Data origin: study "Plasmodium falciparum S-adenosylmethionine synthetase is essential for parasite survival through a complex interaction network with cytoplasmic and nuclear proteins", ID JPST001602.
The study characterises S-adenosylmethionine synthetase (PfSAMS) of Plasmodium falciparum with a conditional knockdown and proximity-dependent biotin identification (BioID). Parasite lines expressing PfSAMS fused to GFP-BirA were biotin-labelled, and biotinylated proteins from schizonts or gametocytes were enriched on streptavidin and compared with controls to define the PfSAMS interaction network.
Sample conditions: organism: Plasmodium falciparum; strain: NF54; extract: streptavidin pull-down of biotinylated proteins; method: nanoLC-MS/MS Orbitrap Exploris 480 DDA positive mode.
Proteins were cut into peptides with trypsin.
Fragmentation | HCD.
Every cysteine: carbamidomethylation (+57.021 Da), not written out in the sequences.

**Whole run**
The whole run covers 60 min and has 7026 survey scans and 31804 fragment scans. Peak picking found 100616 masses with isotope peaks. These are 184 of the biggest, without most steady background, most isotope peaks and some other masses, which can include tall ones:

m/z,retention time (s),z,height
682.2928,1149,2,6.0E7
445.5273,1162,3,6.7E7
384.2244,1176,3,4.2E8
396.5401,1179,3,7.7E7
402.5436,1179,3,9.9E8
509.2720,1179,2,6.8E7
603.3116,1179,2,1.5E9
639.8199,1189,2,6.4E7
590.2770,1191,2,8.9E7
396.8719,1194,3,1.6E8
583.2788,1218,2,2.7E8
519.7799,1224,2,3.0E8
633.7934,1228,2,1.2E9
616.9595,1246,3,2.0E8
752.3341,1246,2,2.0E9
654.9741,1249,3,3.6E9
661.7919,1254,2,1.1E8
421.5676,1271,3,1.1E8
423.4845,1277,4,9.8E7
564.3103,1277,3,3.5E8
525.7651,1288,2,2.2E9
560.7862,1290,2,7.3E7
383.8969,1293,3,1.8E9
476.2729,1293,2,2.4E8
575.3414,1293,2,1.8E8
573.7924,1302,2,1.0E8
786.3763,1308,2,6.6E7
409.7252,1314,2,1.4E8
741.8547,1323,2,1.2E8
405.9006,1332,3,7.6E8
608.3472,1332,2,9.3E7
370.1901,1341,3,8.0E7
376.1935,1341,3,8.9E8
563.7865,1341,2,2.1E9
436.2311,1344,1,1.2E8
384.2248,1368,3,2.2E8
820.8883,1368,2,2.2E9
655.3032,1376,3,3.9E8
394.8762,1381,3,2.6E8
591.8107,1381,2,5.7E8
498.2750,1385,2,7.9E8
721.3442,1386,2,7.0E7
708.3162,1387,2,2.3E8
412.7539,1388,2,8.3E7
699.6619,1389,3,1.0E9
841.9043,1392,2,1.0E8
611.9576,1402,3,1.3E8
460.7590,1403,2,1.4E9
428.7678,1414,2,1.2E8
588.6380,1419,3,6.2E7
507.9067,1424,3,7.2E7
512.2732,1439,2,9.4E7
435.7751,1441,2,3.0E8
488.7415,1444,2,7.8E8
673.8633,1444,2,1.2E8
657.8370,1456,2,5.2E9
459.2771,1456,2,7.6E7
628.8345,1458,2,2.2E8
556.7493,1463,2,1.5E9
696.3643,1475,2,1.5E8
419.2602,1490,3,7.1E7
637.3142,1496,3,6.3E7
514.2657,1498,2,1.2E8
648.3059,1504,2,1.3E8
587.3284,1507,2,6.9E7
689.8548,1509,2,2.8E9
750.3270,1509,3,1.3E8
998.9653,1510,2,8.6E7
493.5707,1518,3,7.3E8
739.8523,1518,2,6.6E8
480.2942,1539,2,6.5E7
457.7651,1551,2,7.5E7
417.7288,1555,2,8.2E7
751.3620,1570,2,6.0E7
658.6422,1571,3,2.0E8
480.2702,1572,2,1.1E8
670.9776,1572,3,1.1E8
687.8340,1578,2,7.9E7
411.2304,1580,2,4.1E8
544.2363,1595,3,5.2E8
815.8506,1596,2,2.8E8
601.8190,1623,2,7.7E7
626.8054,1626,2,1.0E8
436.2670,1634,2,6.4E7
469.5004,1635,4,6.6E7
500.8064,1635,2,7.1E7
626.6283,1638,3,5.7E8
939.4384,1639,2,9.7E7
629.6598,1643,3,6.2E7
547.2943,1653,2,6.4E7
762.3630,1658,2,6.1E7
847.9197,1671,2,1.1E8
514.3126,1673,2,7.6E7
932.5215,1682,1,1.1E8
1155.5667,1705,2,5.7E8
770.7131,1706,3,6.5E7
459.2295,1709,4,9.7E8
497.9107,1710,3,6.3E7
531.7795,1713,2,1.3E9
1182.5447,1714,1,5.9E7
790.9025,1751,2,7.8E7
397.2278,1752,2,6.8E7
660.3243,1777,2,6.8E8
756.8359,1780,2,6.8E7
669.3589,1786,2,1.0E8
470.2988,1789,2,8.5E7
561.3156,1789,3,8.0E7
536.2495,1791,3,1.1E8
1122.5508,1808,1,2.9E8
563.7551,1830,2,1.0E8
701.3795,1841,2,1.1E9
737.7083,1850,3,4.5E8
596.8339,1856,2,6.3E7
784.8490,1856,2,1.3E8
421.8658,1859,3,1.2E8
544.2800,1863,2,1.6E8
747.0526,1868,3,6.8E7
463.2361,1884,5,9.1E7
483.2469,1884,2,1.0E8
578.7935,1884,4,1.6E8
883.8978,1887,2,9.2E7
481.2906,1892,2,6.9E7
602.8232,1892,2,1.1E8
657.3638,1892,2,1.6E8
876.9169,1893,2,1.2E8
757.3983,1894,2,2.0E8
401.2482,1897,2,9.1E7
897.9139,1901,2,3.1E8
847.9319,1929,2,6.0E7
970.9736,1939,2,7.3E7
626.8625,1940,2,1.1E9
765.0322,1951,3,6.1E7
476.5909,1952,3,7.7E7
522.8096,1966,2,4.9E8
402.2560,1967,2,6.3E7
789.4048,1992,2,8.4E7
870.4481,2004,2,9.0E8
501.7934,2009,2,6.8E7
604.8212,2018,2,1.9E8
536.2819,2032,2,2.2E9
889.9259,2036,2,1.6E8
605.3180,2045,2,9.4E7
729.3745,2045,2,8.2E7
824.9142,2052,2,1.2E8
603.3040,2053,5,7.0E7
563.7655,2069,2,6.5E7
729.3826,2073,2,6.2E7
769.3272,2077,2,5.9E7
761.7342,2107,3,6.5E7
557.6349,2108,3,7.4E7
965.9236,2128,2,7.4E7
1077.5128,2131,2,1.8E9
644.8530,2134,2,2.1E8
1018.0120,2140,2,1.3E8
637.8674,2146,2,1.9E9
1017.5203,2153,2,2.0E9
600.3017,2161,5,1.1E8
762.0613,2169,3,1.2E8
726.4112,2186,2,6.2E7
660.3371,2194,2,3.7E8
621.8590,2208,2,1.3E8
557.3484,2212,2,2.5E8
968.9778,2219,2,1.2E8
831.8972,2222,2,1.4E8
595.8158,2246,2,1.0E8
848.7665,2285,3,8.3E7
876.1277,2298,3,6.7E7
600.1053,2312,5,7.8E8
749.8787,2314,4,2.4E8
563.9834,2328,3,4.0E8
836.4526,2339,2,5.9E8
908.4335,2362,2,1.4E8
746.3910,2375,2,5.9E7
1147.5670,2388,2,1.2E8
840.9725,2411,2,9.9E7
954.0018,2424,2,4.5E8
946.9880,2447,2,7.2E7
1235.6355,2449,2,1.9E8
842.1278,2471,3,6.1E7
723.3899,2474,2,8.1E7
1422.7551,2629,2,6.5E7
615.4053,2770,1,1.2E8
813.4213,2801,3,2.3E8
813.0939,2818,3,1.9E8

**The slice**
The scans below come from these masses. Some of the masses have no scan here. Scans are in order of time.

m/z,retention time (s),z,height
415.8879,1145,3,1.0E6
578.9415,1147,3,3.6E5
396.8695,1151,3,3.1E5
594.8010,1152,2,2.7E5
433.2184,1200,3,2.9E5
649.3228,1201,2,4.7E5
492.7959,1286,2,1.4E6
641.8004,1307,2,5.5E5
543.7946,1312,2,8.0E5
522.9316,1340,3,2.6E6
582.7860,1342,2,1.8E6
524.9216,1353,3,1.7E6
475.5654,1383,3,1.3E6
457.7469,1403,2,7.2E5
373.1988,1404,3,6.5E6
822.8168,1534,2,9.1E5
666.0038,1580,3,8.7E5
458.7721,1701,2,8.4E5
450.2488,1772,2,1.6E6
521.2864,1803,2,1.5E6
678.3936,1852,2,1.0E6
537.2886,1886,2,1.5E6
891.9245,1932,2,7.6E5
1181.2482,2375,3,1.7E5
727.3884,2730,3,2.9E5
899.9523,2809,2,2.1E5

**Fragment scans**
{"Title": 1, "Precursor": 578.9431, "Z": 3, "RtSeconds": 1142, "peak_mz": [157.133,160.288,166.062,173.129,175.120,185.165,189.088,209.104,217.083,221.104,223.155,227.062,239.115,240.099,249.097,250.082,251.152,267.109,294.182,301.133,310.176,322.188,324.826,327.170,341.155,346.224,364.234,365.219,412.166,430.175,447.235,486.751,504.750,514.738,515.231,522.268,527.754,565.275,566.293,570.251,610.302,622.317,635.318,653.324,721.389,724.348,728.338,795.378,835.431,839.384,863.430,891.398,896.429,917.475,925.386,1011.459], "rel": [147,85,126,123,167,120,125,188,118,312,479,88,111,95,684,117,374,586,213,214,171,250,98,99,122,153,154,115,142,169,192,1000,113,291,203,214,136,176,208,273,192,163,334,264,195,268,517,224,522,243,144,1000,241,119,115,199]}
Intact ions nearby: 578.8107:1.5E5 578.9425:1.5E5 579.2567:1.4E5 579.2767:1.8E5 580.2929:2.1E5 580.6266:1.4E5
Call: HILSDSADTANYHYK (confidence 99%)
Ion assignments: 223.155: a2, 251.152: b2, 635.318: b6-H2O, 724.348: y5, 653.324: b6, 839.384: b8, 896.429: y7, 795.378: y6, 566.293: b5, 1011.459: b10, 447.235: y3, 610.302: y4, 310.176: y2, 364.234: b3, 346.224: b3-H2O, 327.170: b6 2+

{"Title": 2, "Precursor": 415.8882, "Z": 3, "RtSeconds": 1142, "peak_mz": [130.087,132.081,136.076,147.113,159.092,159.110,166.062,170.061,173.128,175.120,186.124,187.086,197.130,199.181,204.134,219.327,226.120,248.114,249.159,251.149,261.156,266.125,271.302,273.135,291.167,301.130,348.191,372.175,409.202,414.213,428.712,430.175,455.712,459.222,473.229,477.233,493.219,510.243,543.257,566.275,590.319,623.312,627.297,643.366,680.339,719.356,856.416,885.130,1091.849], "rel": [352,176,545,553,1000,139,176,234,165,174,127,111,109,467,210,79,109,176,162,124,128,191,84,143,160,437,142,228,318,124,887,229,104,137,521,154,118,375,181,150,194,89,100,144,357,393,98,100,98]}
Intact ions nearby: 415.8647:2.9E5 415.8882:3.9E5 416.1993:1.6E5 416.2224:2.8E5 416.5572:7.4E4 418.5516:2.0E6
Call: LIYHEIESNK (confidence 99%)
Ion assignments: 428.712: y7 2+, 147.113: y1, 136.076: immonium Y, 199.181: a2, 719.356: y6, 510.243: y8 2+, 130.087: y1-NH3, 430.175: internal-YHE, 372.175: internal-EIE, 590.319: y5, 543.257: internal-IYHE, 477.233: y4, 348.191: y3, 459.222: y4-H2O, 261.156: y2, 414.213: internal-IYH, 856.416: y7

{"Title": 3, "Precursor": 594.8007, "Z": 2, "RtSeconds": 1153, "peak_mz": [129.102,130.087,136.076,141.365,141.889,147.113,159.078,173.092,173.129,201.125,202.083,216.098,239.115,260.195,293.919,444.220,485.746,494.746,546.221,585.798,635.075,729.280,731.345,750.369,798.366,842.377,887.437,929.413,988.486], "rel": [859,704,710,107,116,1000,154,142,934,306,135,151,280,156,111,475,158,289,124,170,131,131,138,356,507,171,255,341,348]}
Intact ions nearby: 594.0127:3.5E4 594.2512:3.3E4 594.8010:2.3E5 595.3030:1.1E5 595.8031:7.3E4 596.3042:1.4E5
Call: SLTHTEEMIK (confidence 99%)
Ion assignments: 147.113: y1, 173.129: a2, 129.102: y1-H2O, 130.087: y1-NH3, 798.366: b7, 444.220: y7 2+, 750.369: y6, 988.486: y8, 929.413: b8, 201.125: b2, 494.746: y8 2+, 239.115: internal-TH, 887.437: y7, 585.798: precursor-H2O 2+, 485.746: y8-H2O 2+, 260.195: y2

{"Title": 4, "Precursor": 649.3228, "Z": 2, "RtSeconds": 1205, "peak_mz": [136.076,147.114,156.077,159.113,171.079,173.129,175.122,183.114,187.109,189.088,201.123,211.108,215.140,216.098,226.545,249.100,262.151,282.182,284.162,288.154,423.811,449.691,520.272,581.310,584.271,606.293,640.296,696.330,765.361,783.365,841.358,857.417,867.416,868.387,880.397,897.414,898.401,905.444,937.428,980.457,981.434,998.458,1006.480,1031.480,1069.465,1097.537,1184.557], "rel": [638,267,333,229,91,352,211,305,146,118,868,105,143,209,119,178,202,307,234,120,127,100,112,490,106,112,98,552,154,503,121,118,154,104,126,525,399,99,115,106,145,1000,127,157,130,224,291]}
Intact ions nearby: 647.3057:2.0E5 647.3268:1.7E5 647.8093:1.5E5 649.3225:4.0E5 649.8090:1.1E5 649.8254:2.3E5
Call: ISVTNSN[Deamidated]GYVSR (confidence 99%)
Ion assignments: 998.458: y9, 201.123: b2, 136.076: immonium Y, 696.330: y6, 897.414: y8, 783.365: y7, 581.310: y5, 173.129: a2, 282.182: b3-H2O, 183.114: b2-H2O, 1184.557: y11, 159.113: internal-SV-CO, 1097.537: y10, 175.122: y1, 216.098: internal-TN, 262.151: y2, 765.361: y7-H2O, 187.109: internal-SV, 981.434: y9-NH3, 880.397: y8-NH3, 288.154: internal-SVT, 937.428: b9, 980.457: y9-H2O, 584.271: y11-NH3 2+

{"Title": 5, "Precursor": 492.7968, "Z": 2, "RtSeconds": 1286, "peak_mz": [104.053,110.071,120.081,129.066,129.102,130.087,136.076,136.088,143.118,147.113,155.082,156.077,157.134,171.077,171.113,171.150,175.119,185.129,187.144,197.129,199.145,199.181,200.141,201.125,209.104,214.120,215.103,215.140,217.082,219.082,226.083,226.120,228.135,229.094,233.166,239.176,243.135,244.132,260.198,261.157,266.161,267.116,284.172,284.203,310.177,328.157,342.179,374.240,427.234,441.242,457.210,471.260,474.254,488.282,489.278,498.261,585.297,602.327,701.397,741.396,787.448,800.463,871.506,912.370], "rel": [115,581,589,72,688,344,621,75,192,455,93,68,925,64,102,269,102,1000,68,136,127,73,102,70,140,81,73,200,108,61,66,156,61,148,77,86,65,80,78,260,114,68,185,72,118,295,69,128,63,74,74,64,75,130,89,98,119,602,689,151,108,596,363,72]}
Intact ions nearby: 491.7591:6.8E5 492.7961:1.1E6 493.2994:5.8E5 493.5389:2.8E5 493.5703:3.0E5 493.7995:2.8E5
Call: LAVVNNINK (confidence 99%)
Ion assignments: 185.129: b2, 157.134: a2, 701.397: y6, 129.102: y1-H2O, 602.327: y5, 800.463: y7, 147.113: y1, 871.506: y8, 130.087: y1-NH3, 171.150: internal-VV-CO, 261.157: y2, 143.118: internal-AV-CO, 229.094: internal-NN, 488.282: y4, 374.240: y3, 199.145: internal-VV, 585.297: y5-NH3, 171.113: internal-AV, 200.141: internal-NI-CO, 214.120: internal-VN, 244.132: y2-NH3, 342.179: internal-NNI, 471.260: y4-NH3, 427.234: internal-VVNN, 228.135: internal-NI

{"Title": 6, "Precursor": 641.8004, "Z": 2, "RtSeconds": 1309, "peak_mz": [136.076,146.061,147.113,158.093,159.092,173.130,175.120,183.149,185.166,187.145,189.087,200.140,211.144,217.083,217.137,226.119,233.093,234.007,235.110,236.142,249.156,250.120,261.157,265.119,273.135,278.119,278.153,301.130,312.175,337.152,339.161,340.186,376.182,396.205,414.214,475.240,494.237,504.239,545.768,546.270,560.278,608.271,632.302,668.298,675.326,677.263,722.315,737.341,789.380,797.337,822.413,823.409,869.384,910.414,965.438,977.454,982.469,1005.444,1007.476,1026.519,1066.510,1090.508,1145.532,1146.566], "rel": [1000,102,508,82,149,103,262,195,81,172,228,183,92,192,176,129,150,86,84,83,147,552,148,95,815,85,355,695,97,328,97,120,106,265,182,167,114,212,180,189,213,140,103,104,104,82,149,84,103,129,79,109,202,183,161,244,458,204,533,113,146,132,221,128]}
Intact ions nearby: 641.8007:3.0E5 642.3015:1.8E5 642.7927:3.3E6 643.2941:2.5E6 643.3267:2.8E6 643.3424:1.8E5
Call: HYIFNNTDMK (confidence 99%)
Ion assignments: 136.076: immonium Y, 273.135: a2, 301.130: b2, 147.113: y1, 982.469: y8, 278.153: y2, 396.205: b3-H2O, 977.454: a8, 189.087: internal-TD-CO, 1145.532: y9, 1005.444: b8, 869.384: y7, 217.083: internal-TD, 414.214: b3, 965.438: y8-NH3, 722.315: y6, 608.271: y5, 675.326: b5
Probably co-isolated: NYPLEYEDNK (2+), giving 261.157: y2, 376.182: y3, 797.337: y6, 910.414: y7, 1007.476: y8

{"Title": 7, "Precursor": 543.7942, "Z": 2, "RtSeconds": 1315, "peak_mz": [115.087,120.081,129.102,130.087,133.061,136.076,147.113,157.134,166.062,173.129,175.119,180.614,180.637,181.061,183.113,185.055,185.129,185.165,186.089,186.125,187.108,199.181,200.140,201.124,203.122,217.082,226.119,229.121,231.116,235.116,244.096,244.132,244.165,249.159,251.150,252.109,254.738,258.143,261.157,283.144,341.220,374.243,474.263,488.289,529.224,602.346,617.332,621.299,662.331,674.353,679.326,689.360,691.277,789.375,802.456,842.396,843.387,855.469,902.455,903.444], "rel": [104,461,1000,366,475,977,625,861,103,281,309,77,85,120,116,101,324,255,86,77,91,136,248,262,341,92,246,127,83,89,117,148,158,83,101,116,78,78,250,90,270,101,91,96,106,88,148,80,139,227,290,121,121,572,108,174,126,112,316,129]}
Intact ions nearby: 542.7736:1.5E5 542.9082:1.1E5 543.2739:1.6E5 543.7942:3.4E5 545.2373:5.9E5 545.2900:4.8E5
Call: ALIDGNEINK (confidence 99%)
Ion assignments: 129.102: y1-H2O, 157.134: a2, 147.113: y1, 789.375: y7, 130.087: y1-NH3, 185.129: b2, 902.455: y8, 261.157: y2, 674.353: y6, 244.132: y2-NH3, 617.332: y5, 374.243: y3

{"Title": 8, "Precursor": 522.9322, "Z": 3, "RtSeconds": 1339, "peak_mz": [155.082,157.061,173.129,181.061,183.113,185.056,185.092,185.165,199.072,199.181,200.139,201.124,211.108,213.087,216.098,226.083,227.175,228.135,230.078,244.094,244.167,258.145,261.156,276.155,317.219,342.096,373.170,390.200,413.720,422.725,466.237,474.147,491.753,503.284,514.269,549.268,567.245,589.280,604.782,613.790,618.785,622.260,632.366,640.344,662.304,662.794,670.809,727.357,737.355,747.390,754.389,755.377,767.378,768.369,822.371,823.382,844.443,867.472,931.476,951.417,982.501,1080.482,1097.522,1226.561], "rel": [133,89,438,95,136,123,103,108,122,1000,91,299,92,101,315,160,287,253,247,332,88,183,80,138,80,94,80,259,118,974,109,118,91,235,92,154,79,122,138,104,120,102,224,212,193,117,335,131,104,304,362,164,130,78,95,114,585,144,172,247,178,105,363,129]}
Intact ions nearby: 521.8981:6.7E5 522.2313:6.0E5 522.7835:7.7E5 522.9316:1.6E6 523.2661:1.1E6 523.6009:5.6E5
Call: ILNEDDINHLNEK (confidence 99%)
Ion assignments: 199.181: a2, 1097.522: y9, 754.389: y6, 670.809: y11 2+, 227.175: b2, 390.200: y3, 503.284: y4, 640.344: y5, 662.304: y11-NH3 2+, 258.145: y2-H2O, 982.501: y8, 549.268: y9 2+, 867.472: y7, 276.155: y2, 604.782: y10-H2O 2+, 727.357: y12 2+, 1226.561: y10, 474.147: internal-NEDD, 737.355: y6-NH3, 613.790: y10 2+, 491.753: y8 2+, 373.170: y3-NH3
Probably co-isolated: ISPDSVEGIK (2+), giving 201.124: b2, 317.219: y3, 632.366: y6, 747.390: y7, 844.443: y8, 931.476: y9

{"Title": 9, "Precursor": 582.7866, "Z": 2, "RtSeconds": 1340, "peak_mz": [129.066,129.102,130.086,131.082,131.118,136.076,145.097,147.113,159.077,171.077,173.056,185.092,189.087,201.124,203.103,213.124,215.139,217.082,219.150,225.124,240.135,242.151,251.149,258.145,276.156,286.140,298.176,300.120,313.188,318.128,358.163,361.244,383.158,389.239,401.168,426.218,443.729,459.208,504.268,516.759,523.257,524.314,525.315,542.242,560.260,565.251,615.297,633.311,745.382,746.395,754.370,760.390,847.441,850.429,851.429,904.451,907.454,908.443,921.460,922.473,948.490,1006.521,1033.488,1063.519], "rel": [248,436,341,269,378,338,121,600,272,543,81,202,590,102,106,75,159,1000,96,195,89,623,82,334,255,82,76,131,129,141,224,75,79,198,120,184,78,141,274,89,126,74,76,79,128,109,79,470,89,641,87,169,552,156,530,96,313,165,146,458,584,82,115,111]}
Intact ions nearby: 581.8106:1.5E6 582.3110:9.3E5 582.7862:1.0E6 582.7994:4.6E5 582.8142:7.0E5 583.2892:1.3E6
Call: TDTTLEDIEK (confidence 99%)
Ion assignments: 217.082: b2, 746.395: y6, 147.113: y1, 189.087: a2, 948.490: y8, 847.441: y7, 633.311: y5, 129.102: y1-H2O, 130.086: y1-NH3, 258.145: y2-H2O, 504.268: y4, 276.156: y2, 358.163: internal-LED, 185.092: internal-TT-H2O, 389.239: y3, 215.139: internal-TL, 318.128: b3, 459.208: internal-TLED, 300.120: b3-H2O, 523.257: y9-H2O 2+, 401.168: b4-H2O, 1063.519: y9, 203.103: internal-TT, 615.297: y5-H2O

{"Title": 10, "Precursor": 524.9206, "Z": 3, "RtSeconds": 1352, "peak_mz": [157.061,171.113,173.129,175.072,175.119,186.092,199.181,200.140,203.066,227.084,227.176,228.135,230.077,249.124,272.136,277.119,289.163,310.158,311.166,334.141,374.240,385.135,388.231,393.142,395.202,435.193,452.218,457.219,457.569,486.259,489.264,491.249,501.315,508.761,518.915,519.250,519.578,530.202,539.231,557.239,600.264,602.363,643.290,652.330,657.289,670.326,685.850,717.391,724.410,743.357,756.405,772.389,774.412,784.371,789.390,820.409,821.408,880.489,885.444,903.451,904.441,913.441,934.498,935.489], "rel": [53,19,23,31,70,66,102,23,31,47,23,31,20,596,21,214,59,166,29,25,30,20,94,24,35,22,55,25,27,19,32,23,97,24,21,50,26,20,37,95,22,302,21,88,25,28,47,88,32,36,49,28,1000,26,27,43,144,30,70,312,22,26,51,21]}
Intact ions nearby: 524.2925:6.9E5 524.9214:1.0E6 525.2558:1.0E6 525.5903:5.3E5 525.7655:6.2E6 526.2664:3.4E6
Call: SDK[Biotin]INHYDNIK (confidence 40%)
Ion assignments: 557.239: b3, 652.330: y5, 452.218: y7 2+, 519.250: precursor-NH3 3+, 685.850: y9 2+, 539.231: b3-H2O, 743.357: y10 2+, 395.202: y6 2+, 489.264: y4, 175.072: a2, 203.066: b2, 374.240: y3, 670.326: b4, 457.569: y9 3+, 789.390: y6, 784.371: b5, 657.289: b9 2+, 508.761: y8 2+, 600.264: b8 2+, 518.915: precursor-H2O 3+

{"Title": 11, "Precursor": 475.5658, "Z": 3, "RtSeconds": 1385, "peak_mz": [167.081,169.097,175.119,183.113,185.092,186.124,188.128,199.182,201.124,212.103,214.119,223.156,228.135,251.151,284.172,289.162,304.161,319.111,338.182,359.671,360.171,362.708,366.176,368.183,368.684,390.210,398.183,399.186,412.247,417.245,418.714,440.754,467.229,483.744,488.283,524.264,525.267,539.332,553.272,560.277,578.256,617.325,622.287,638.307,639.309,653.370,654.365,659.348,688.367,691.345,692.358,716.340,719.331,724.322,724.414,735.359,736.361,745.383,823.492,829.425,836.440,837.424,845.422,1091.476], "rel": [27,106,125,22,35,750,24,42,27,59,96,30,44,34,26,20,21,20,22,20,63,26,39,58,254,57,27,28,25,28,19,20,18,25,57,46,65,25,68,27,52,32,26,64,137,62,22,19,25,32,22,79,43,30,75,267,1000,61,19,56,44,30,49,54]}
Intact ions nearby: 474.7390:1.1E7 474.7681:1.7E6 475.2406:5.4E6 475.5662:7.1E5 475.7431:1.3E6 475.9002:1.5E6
Call: ETDLHIYYTNR (confidence 90%)
Ion assignments: 175.119: y1, 716.340: y5, 553.272: y4, 390.210: y3, 829.425: y6, 578.256: b5-H2O, 691.345: b6-H2O, 483.744: y7 2+, 289.162: y2

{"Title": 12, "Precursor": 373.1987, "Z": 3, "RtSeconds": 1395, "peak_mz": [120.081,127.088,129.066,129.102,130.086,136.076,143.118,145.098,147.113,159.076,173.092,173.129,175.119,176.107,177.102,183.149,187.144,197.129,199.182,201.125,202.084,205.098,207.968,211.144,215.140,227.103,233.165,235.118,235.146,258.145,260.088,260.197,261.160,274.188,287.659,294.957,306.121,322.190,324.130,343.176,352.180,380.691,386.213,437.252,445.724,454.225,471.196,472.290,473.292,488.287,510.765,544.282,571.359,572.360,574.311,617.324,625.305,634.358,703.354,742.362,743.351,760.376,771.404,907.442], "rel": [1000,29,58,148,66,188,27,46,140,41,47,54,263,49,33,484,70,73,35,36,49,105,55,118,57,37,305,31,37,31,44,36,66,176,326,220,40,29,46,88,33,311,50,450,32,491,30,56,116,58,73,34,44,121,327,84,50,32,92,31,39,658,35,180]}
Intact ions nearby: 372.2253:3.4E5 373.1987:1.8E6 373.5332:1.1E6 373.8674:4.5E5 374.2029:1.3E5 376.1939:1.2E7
Call: PLFGEHYVR (confidence 99%)
Ion assignments: 120.081: immonium F, 760.376: y6, 454.225: y7 2+, 183.149: a2, 437.252: y3, 574.311: y4, 287.659: y4 2+, 380.691: y6 2+, 233.165: internal-LF-CO, 175.119: y1, 136.076: immonium Y, 907.442: y7, 274.188: y2, 211.144: b2, 205.098: internal-FG, 703.354: y5, 343.176: y5-H2O 2+, 510.765: y8 2+, 261.160: internal-LF, 324.130: internal-GEH, 306.121: internal-GEH-H2O, 743.351: y6-NH3, 544.282: b5, 352.180: y5 2+, 177.102: internal-FG-CO, 742.362: y6-H2O, 471.196: internal-FGEH

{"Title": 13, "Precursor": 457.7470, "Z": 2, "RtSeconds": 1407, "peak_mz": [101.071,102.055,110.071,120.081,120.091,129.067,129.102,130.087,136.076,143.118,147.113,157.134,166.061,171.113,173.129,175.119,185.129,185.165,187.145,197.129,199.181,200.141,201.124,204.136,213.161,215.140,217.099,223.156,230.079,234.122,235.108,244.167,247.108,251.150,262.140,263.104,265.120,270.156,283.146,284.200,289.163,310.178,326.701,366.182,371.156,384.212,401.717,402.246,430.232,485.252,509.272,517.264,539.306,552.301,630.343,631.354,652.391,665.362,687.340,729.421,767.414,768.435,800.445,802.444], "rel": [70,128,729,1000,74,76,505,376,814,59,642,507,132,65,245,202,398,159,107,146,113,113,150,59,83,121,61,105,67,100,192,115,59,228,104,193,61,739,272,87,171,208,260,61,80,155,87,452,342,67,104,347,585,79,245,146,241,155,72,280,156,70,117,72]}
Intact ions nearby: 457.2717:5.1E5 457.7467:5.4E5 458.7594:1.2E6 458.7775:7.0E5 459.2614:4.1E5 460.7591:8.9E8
Call: FDIHINR (confidence 99%)
Ion assignments: 120.081: immonium F, 270.156: y4 2+, 110.071: immonium H, 539.306: y4, 402.246: y3, 326.701: y5 2+, 652.391: y5, 175.119: y1, 263.104: b2, 235.108: a2, 289.163: y2, 767.414: y6, 384.212: y6 2+

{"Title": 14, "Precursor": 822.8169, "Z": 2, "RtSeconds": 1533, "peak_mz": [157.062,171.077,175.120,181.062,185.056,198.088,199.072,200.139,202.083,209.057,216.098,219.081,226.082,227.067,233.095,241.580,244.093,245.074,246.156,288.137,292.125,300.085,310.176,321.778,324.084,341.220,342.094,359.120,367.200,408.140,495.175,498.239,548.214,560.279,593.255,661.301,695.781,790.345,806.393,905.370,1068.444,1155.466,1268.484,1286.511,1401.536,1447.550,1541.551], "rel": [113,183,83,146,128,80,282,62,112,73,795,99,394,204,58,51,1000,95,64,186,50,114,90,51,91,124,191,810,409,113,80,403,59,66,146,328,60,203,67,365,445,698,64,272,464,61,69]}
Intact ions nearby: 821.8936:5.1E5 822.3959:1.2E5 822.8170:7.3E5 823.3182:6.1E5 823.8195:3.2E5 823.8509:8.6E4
Call: NEDMSYDEYMGYK (confidence 99%)
Ion assignments: 244.093: b2, 359.120: b3, 216.098: a2, 1155.466: y9, 1401.536: y11, 1068.444: y8, 367.200: y3, 498.239: y4, 226.082: b2-H2O, 905.370: y7, 661.301: y5, 1286.511: y10, 227.067: b2-NH3, 790.345: y6, 342.094: b3-NH3, 408.140: internal-YDE, 219.081: internal-MS, 310.176: y2, 495.175: internal-SYDE

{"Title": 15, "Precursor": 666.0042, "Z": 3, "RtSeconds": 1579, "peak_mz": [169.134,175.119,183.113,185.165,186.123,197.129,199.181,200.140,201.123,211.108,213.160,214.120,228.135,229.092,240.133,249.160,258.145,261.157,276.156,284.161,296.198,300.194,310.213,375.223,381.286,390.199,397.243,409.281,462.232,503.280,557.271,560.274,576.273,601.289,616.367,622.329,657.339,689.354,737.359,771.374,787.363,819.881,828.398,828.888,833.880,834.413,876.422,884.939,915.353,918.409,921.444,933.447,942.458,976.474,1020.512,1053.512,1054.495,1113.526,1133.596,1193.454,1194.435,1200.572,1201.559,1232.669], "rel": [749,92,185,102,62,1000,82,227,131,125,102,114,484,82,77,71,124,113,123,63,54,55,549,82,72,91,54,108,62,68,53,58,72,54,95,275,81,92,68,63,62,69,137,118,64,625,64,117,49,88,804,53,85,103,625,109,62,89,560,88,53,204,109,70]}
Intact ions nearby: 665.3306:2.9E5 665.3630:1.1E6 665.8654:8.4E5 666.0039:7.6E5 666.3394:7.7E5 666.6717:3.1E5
Call: ININNNISHMNDIQVEK (confidence 99%)
Ion assignments: 1020.512: b9, 228.135: b2, 200.140: a2, 1200.572: y10, 828.398: y14 2+, 211.108: b2-NH3, 258.145: y2-H2O, 276.156: y2, 884.939: y15 2+, 976.474: y8, 616.367: y5, 1113.526: y9, 375.223: y3, 657.339: y11 2+, 819.881: y14-NH3 2+, 503.280: y4, 876.422: y15-NH3 2+, 771.374: y13 2+, 933.447: y16-NH3 2+, 557.271: y9 2+

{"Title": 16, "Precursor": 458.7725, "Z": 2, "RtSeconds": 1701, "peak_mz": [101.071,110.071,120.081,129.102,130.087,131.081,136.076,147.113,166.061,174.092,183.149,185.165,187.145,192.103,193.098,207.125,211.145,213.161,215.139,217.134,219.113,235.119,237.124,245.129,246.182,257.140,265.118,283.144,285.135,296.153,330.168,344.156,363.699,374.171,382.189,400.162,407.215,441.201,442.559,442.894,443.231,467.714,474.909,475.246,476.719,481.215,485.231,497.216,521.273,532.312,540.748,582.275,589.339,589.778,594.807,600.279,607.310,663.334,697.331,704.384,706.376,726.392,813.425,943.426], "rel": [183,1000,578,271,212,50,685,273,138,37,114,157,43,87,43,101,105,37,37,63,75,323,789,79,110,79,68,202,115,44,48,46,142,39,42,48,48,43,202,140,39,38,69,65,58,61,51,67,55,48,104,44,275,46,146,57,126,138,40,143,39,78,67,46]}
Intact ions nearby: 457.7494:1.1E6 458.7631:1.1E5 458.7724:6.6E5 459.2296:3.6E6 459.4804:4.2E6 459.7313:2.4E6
Call: VLISEEVK (confidence 55%)
Ion assignments: 147.113: y1, 129.102: y1-H2O, 130.087: y1-NH3, 185.165: a2, 704.384: y6, 246.182: y2, 296.153: y5 2+, 213.161: b2

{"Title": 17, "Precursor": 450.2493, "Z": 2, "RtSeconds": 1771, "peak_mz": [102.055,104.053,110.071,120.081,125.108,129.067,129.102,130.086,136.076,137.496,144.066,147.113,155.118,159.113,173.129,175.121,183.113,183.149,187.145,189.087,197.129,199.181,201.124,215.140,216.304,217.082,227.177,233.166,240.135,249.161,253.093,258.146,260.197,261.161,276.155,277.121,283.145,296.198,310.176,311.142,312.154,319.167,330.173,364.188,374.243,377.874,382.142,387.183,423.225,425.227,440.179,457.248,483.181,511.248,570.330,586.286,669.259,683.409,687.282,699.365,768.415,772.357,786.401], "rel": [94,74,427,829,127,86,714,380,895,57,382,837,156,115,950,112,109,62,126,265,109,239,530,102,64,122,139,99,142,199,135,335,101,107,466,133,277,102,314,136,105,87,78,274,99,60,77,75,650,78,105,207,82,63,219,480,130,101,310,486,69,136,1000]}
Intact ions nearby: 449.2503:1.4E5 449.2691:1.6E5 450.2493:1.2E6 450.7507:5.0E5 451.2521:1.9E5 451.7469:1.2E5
Call: LSLYFEK (confidence 95%)
Ion assignments: 786.401: y6, 173.129: a2, 136.076: immonium Y, 147.113: y1, 120.081: immonium F, 129.102: y1-H2O, 423.225: y3, 201.124: b2, 699.365: y5, 586.286: y4, 276.155: y2, 130.086: y1-NH3, 258.146: y2-H2O, 283.145: internal-YF-CO, 364.188: internal-SLY, 311.142: internal-YF, 277.121: internal-FE, 183.113: b2-H2O, 440.179: internal-YFE, 296.198: b3-H2O, 102.055: immonium E

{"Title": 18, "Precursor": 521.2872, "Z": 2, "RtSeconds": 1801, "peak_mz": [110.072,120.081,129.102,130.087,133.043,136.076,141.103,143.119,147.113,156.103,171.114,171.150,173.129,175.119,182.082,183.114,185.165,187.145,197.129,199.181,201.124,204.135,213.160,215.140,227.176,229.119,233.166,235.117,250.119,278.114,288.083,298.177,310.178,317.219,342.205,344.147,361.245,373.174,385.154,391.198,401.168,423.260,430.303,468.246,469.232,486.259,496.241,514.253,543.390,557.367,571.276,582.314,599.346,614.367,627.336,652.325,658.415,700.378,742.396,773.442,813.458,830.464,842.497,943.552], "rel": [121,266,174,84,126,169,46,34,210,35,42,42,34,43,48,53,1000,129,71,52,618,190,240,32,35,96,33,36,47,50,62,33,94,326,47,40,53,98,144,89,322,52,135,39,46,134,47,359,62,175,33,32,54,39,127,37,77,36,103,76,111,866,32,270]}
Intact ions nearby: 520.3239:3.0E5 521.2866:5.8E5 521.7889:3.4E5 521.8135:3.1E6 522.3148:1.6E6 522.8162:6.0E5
Call: DINYILYK (confidence 50%); or DIIYLNYK (confidence 40%)
Another sequence also explains some of the peaks.
Ion assignments, taking the likeliest candidate: 201.124: a2, 147.113: y1, 129.102: y1-H2O, 136.076: immonium Y, 813.458: y6, 229.119: b2, 310.178: y2, 130.087: y1-NH3, 423.260: y3
Probably co-isolated: VLGDDIIIGK (2+), giving 204.135: y2, 213.160: b2, 317.219: y3, 430.303: y4, 543.390: y5, 658.415: y6, 773.442: y7, 830.464: y8, 943.552: y9

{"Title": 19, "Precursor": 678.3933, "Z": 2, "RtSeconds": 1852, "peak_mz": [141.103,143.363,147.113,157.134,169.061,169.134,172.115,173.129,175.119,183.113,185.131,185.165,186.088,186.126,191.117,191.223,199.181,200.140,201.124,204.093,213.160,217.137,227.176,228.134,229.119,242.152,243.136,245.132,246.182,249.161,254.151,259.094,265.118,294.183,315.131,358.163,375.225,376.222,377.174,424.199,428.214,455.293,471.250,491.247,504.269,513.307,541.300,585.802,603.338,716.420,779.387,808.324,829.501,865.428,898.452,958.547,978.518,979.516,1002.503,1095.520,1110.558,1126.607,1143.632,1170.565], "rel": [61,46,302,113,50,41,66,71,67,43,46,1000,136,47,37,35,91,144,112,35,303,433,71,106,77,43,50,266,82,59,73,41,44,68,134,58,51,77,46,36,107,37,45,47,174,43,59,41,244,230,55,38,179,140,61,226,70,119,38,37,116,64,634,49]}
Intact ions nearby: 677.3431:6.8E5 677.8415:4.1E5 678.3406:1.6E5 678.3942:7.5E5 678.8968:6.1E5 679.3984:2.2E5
Call: VIGQEIIVEEVK (confidence 99%)
Ion assignments: 185.165: a2, 1143.632: y10, 213.160: b2, 147.113: y1, 603.338: y5, 716.420: y6, 958.547: y8, 829.501: y7, 504.269: y4, 186.088: internal-GQ, 315.131: internal-GQE, 201.124: internal-VE-CO, 428.214: internal-IGQE, 199.181: internal-II-CO, 246.182: y2, 229.119: internal-VE, 227.176: internal-II, 1126.607: y10-NH3, 358.163: internal-VEE, 375.225: y3, 243.136: internal-EI, 471.250: internal-IVEE, 259.094: internal-EE

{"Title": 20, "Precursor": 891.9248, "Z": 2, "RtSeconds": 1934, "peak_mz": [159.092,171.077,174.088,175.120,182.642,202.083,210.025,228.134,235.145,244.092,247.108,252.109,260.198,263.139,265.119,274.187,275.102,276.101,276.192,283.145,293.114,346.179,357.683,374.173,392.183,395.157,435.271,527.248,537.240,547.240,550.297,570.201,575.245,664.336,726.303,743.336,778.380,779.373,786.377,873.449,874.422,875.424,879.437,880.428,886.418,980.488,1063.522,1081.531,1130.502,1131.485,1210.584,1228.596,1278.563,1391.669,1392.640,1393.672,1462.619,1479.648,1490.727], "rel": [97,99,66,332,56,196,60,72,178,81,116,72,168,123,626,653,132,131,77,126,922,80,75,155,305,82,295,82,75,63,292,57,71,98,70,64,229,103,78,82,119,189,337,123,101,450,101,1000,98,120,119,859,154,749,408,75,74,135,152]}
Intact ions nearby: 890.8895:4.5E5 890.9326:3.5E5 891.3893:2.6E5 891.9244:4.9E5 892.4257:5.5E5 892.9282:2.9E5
Call: EYVYFTTTNQFDVR (confidence 99%)
Ion assignments: 1081.531: y9, 293.114: b2, 1228.596: y10, 1391.669: y11, 274.187: y2, 265.119: a2, 980.488: y8, 879.437: y7, 175.120: y1, 392.183: b3, 778.380: y6, 235.145: internal-YV-CO, 374.173: b3-H2O, 1490.727: y12, 275.102: b2-H2O, 263.139: internal-YV, 1210.584: y10-H2O, 1063.522: y9-H2O, 664.336: y5, 537.240: b4-H2O

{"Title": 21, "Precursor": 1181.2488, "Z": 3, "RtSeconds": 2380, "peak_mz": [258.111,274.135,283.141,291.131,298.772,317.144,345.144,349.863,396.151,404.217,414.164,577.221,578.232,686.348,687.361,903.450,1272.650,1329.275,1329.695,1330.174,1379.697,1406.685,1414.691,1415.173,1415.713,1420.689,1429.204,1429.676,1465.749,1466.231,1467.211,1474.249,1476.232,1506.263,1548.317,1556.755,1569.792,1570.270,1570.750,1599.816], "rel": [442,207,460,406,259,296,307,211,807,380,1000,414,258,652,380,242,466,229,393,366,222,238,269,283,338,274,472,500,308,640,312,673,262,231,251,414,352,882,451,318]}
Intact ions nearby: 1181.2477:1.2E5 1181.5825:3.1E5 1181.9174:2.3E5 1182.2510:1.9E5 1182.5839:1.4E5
Call: no confident match

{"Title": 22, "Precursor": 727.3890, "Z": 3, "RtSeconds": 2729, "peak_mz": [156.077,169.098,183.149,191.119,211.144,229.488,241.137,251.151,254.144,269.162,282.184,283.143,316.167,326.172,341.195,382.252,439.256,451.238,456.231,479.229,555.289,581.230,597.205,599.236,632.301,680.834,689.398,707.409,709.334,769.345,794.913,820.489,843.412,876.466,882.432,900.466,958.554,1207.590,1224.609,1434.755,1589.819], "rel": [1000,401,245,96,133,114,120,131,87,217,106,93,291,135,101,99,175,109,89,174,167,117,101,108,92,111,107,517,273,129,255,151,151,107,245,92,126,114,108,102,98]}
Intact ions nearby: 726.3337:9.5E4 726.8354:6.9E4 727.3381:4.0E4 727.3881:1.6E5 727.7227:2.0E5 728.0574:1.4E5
Call: IPAFYPEYEIHLPIDILH (confidence 99%)
Ion assignments: 156.077: y1, 707.409: y6, 169.098: internal-PA, 316.167: internal-PAF, 794.913: y13 2+, 183.149: a2, 269.162: y2, 439.256: internal-LPID, 479.229: internal-PAFY, 820.489: y7, 326.172: internal-PID, 211.144: b2, 251.151: y2-H2O, 680.834: b11 2+, 876.466: y14 2+, 689.398: y6-H2O, 282.184: b3, 382.252: y3

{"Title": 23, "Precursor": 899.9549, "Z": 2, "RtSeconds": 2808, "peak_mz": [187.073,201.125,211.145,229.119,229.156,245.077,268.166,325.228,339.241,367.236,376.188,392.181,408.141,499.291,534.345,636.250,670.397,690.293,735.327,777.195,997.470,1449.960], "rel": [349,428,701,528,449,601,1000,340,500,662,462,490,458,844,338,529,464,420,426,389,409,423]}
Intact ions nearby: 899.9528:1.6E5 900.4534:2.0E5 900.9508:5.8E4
Call: EDYLDVYVFGVGPLVN (confidence 80%)
Ion assignments: 268.166: internal-GPL, 499.291: y5, 367.236: internal-VGPL, 245.077: b2, 636.250: b5, 392.181: internal-DYL, 408.141: b3, 735.327: b6, 997.470: b8

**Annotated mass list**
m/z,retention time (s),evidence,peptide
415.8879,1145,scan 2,LIYHEIESNK
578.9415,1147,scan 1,HILSDSADTANYHYK
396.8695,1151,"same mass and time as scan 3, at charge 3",SLTHTEEMIK
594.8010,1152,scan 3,SLTHTEEMIK
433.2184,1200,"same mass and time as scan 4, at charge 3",ISVTNSN[Deamidated]GYVSR
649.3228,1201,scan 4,ISVTNSN[Deamidated]GYVSR
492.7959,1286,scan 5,LAVVNNINK
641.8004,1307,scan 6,HYIFNNTDMK
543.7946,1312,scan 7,ALIDGNEINK
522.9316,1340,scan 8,ILNEDDINHLNEK
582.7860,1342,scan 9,TDTTLEDIEK
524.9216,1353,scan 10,SDK[Biotin]INHYDNIK (only a guess)
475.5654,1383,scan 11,ETDLHIYYTNR
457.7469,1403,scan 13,FDIHINR
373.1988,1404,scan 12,PLFGEHYVR
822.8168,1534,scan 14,NEDMSYDEYMGYK
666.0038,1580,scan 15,ININNNISHMNDIQVEK
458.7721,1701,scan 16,VLISEEVK (uncertain)
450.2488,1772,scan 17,LSLYFEK
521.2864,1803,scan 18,DINYILYK (uncertain)
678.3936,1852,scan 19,VIGQEIIVEEVK
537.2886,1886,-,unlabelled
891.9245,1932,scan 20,EYVYFTTTNQFDVR
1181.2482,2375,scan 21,unlabelled
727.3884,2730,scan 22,IPAFYPEYEIHLPIDILH
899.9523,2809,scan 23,EDYLDVYVFGVGPLVN (uncertain)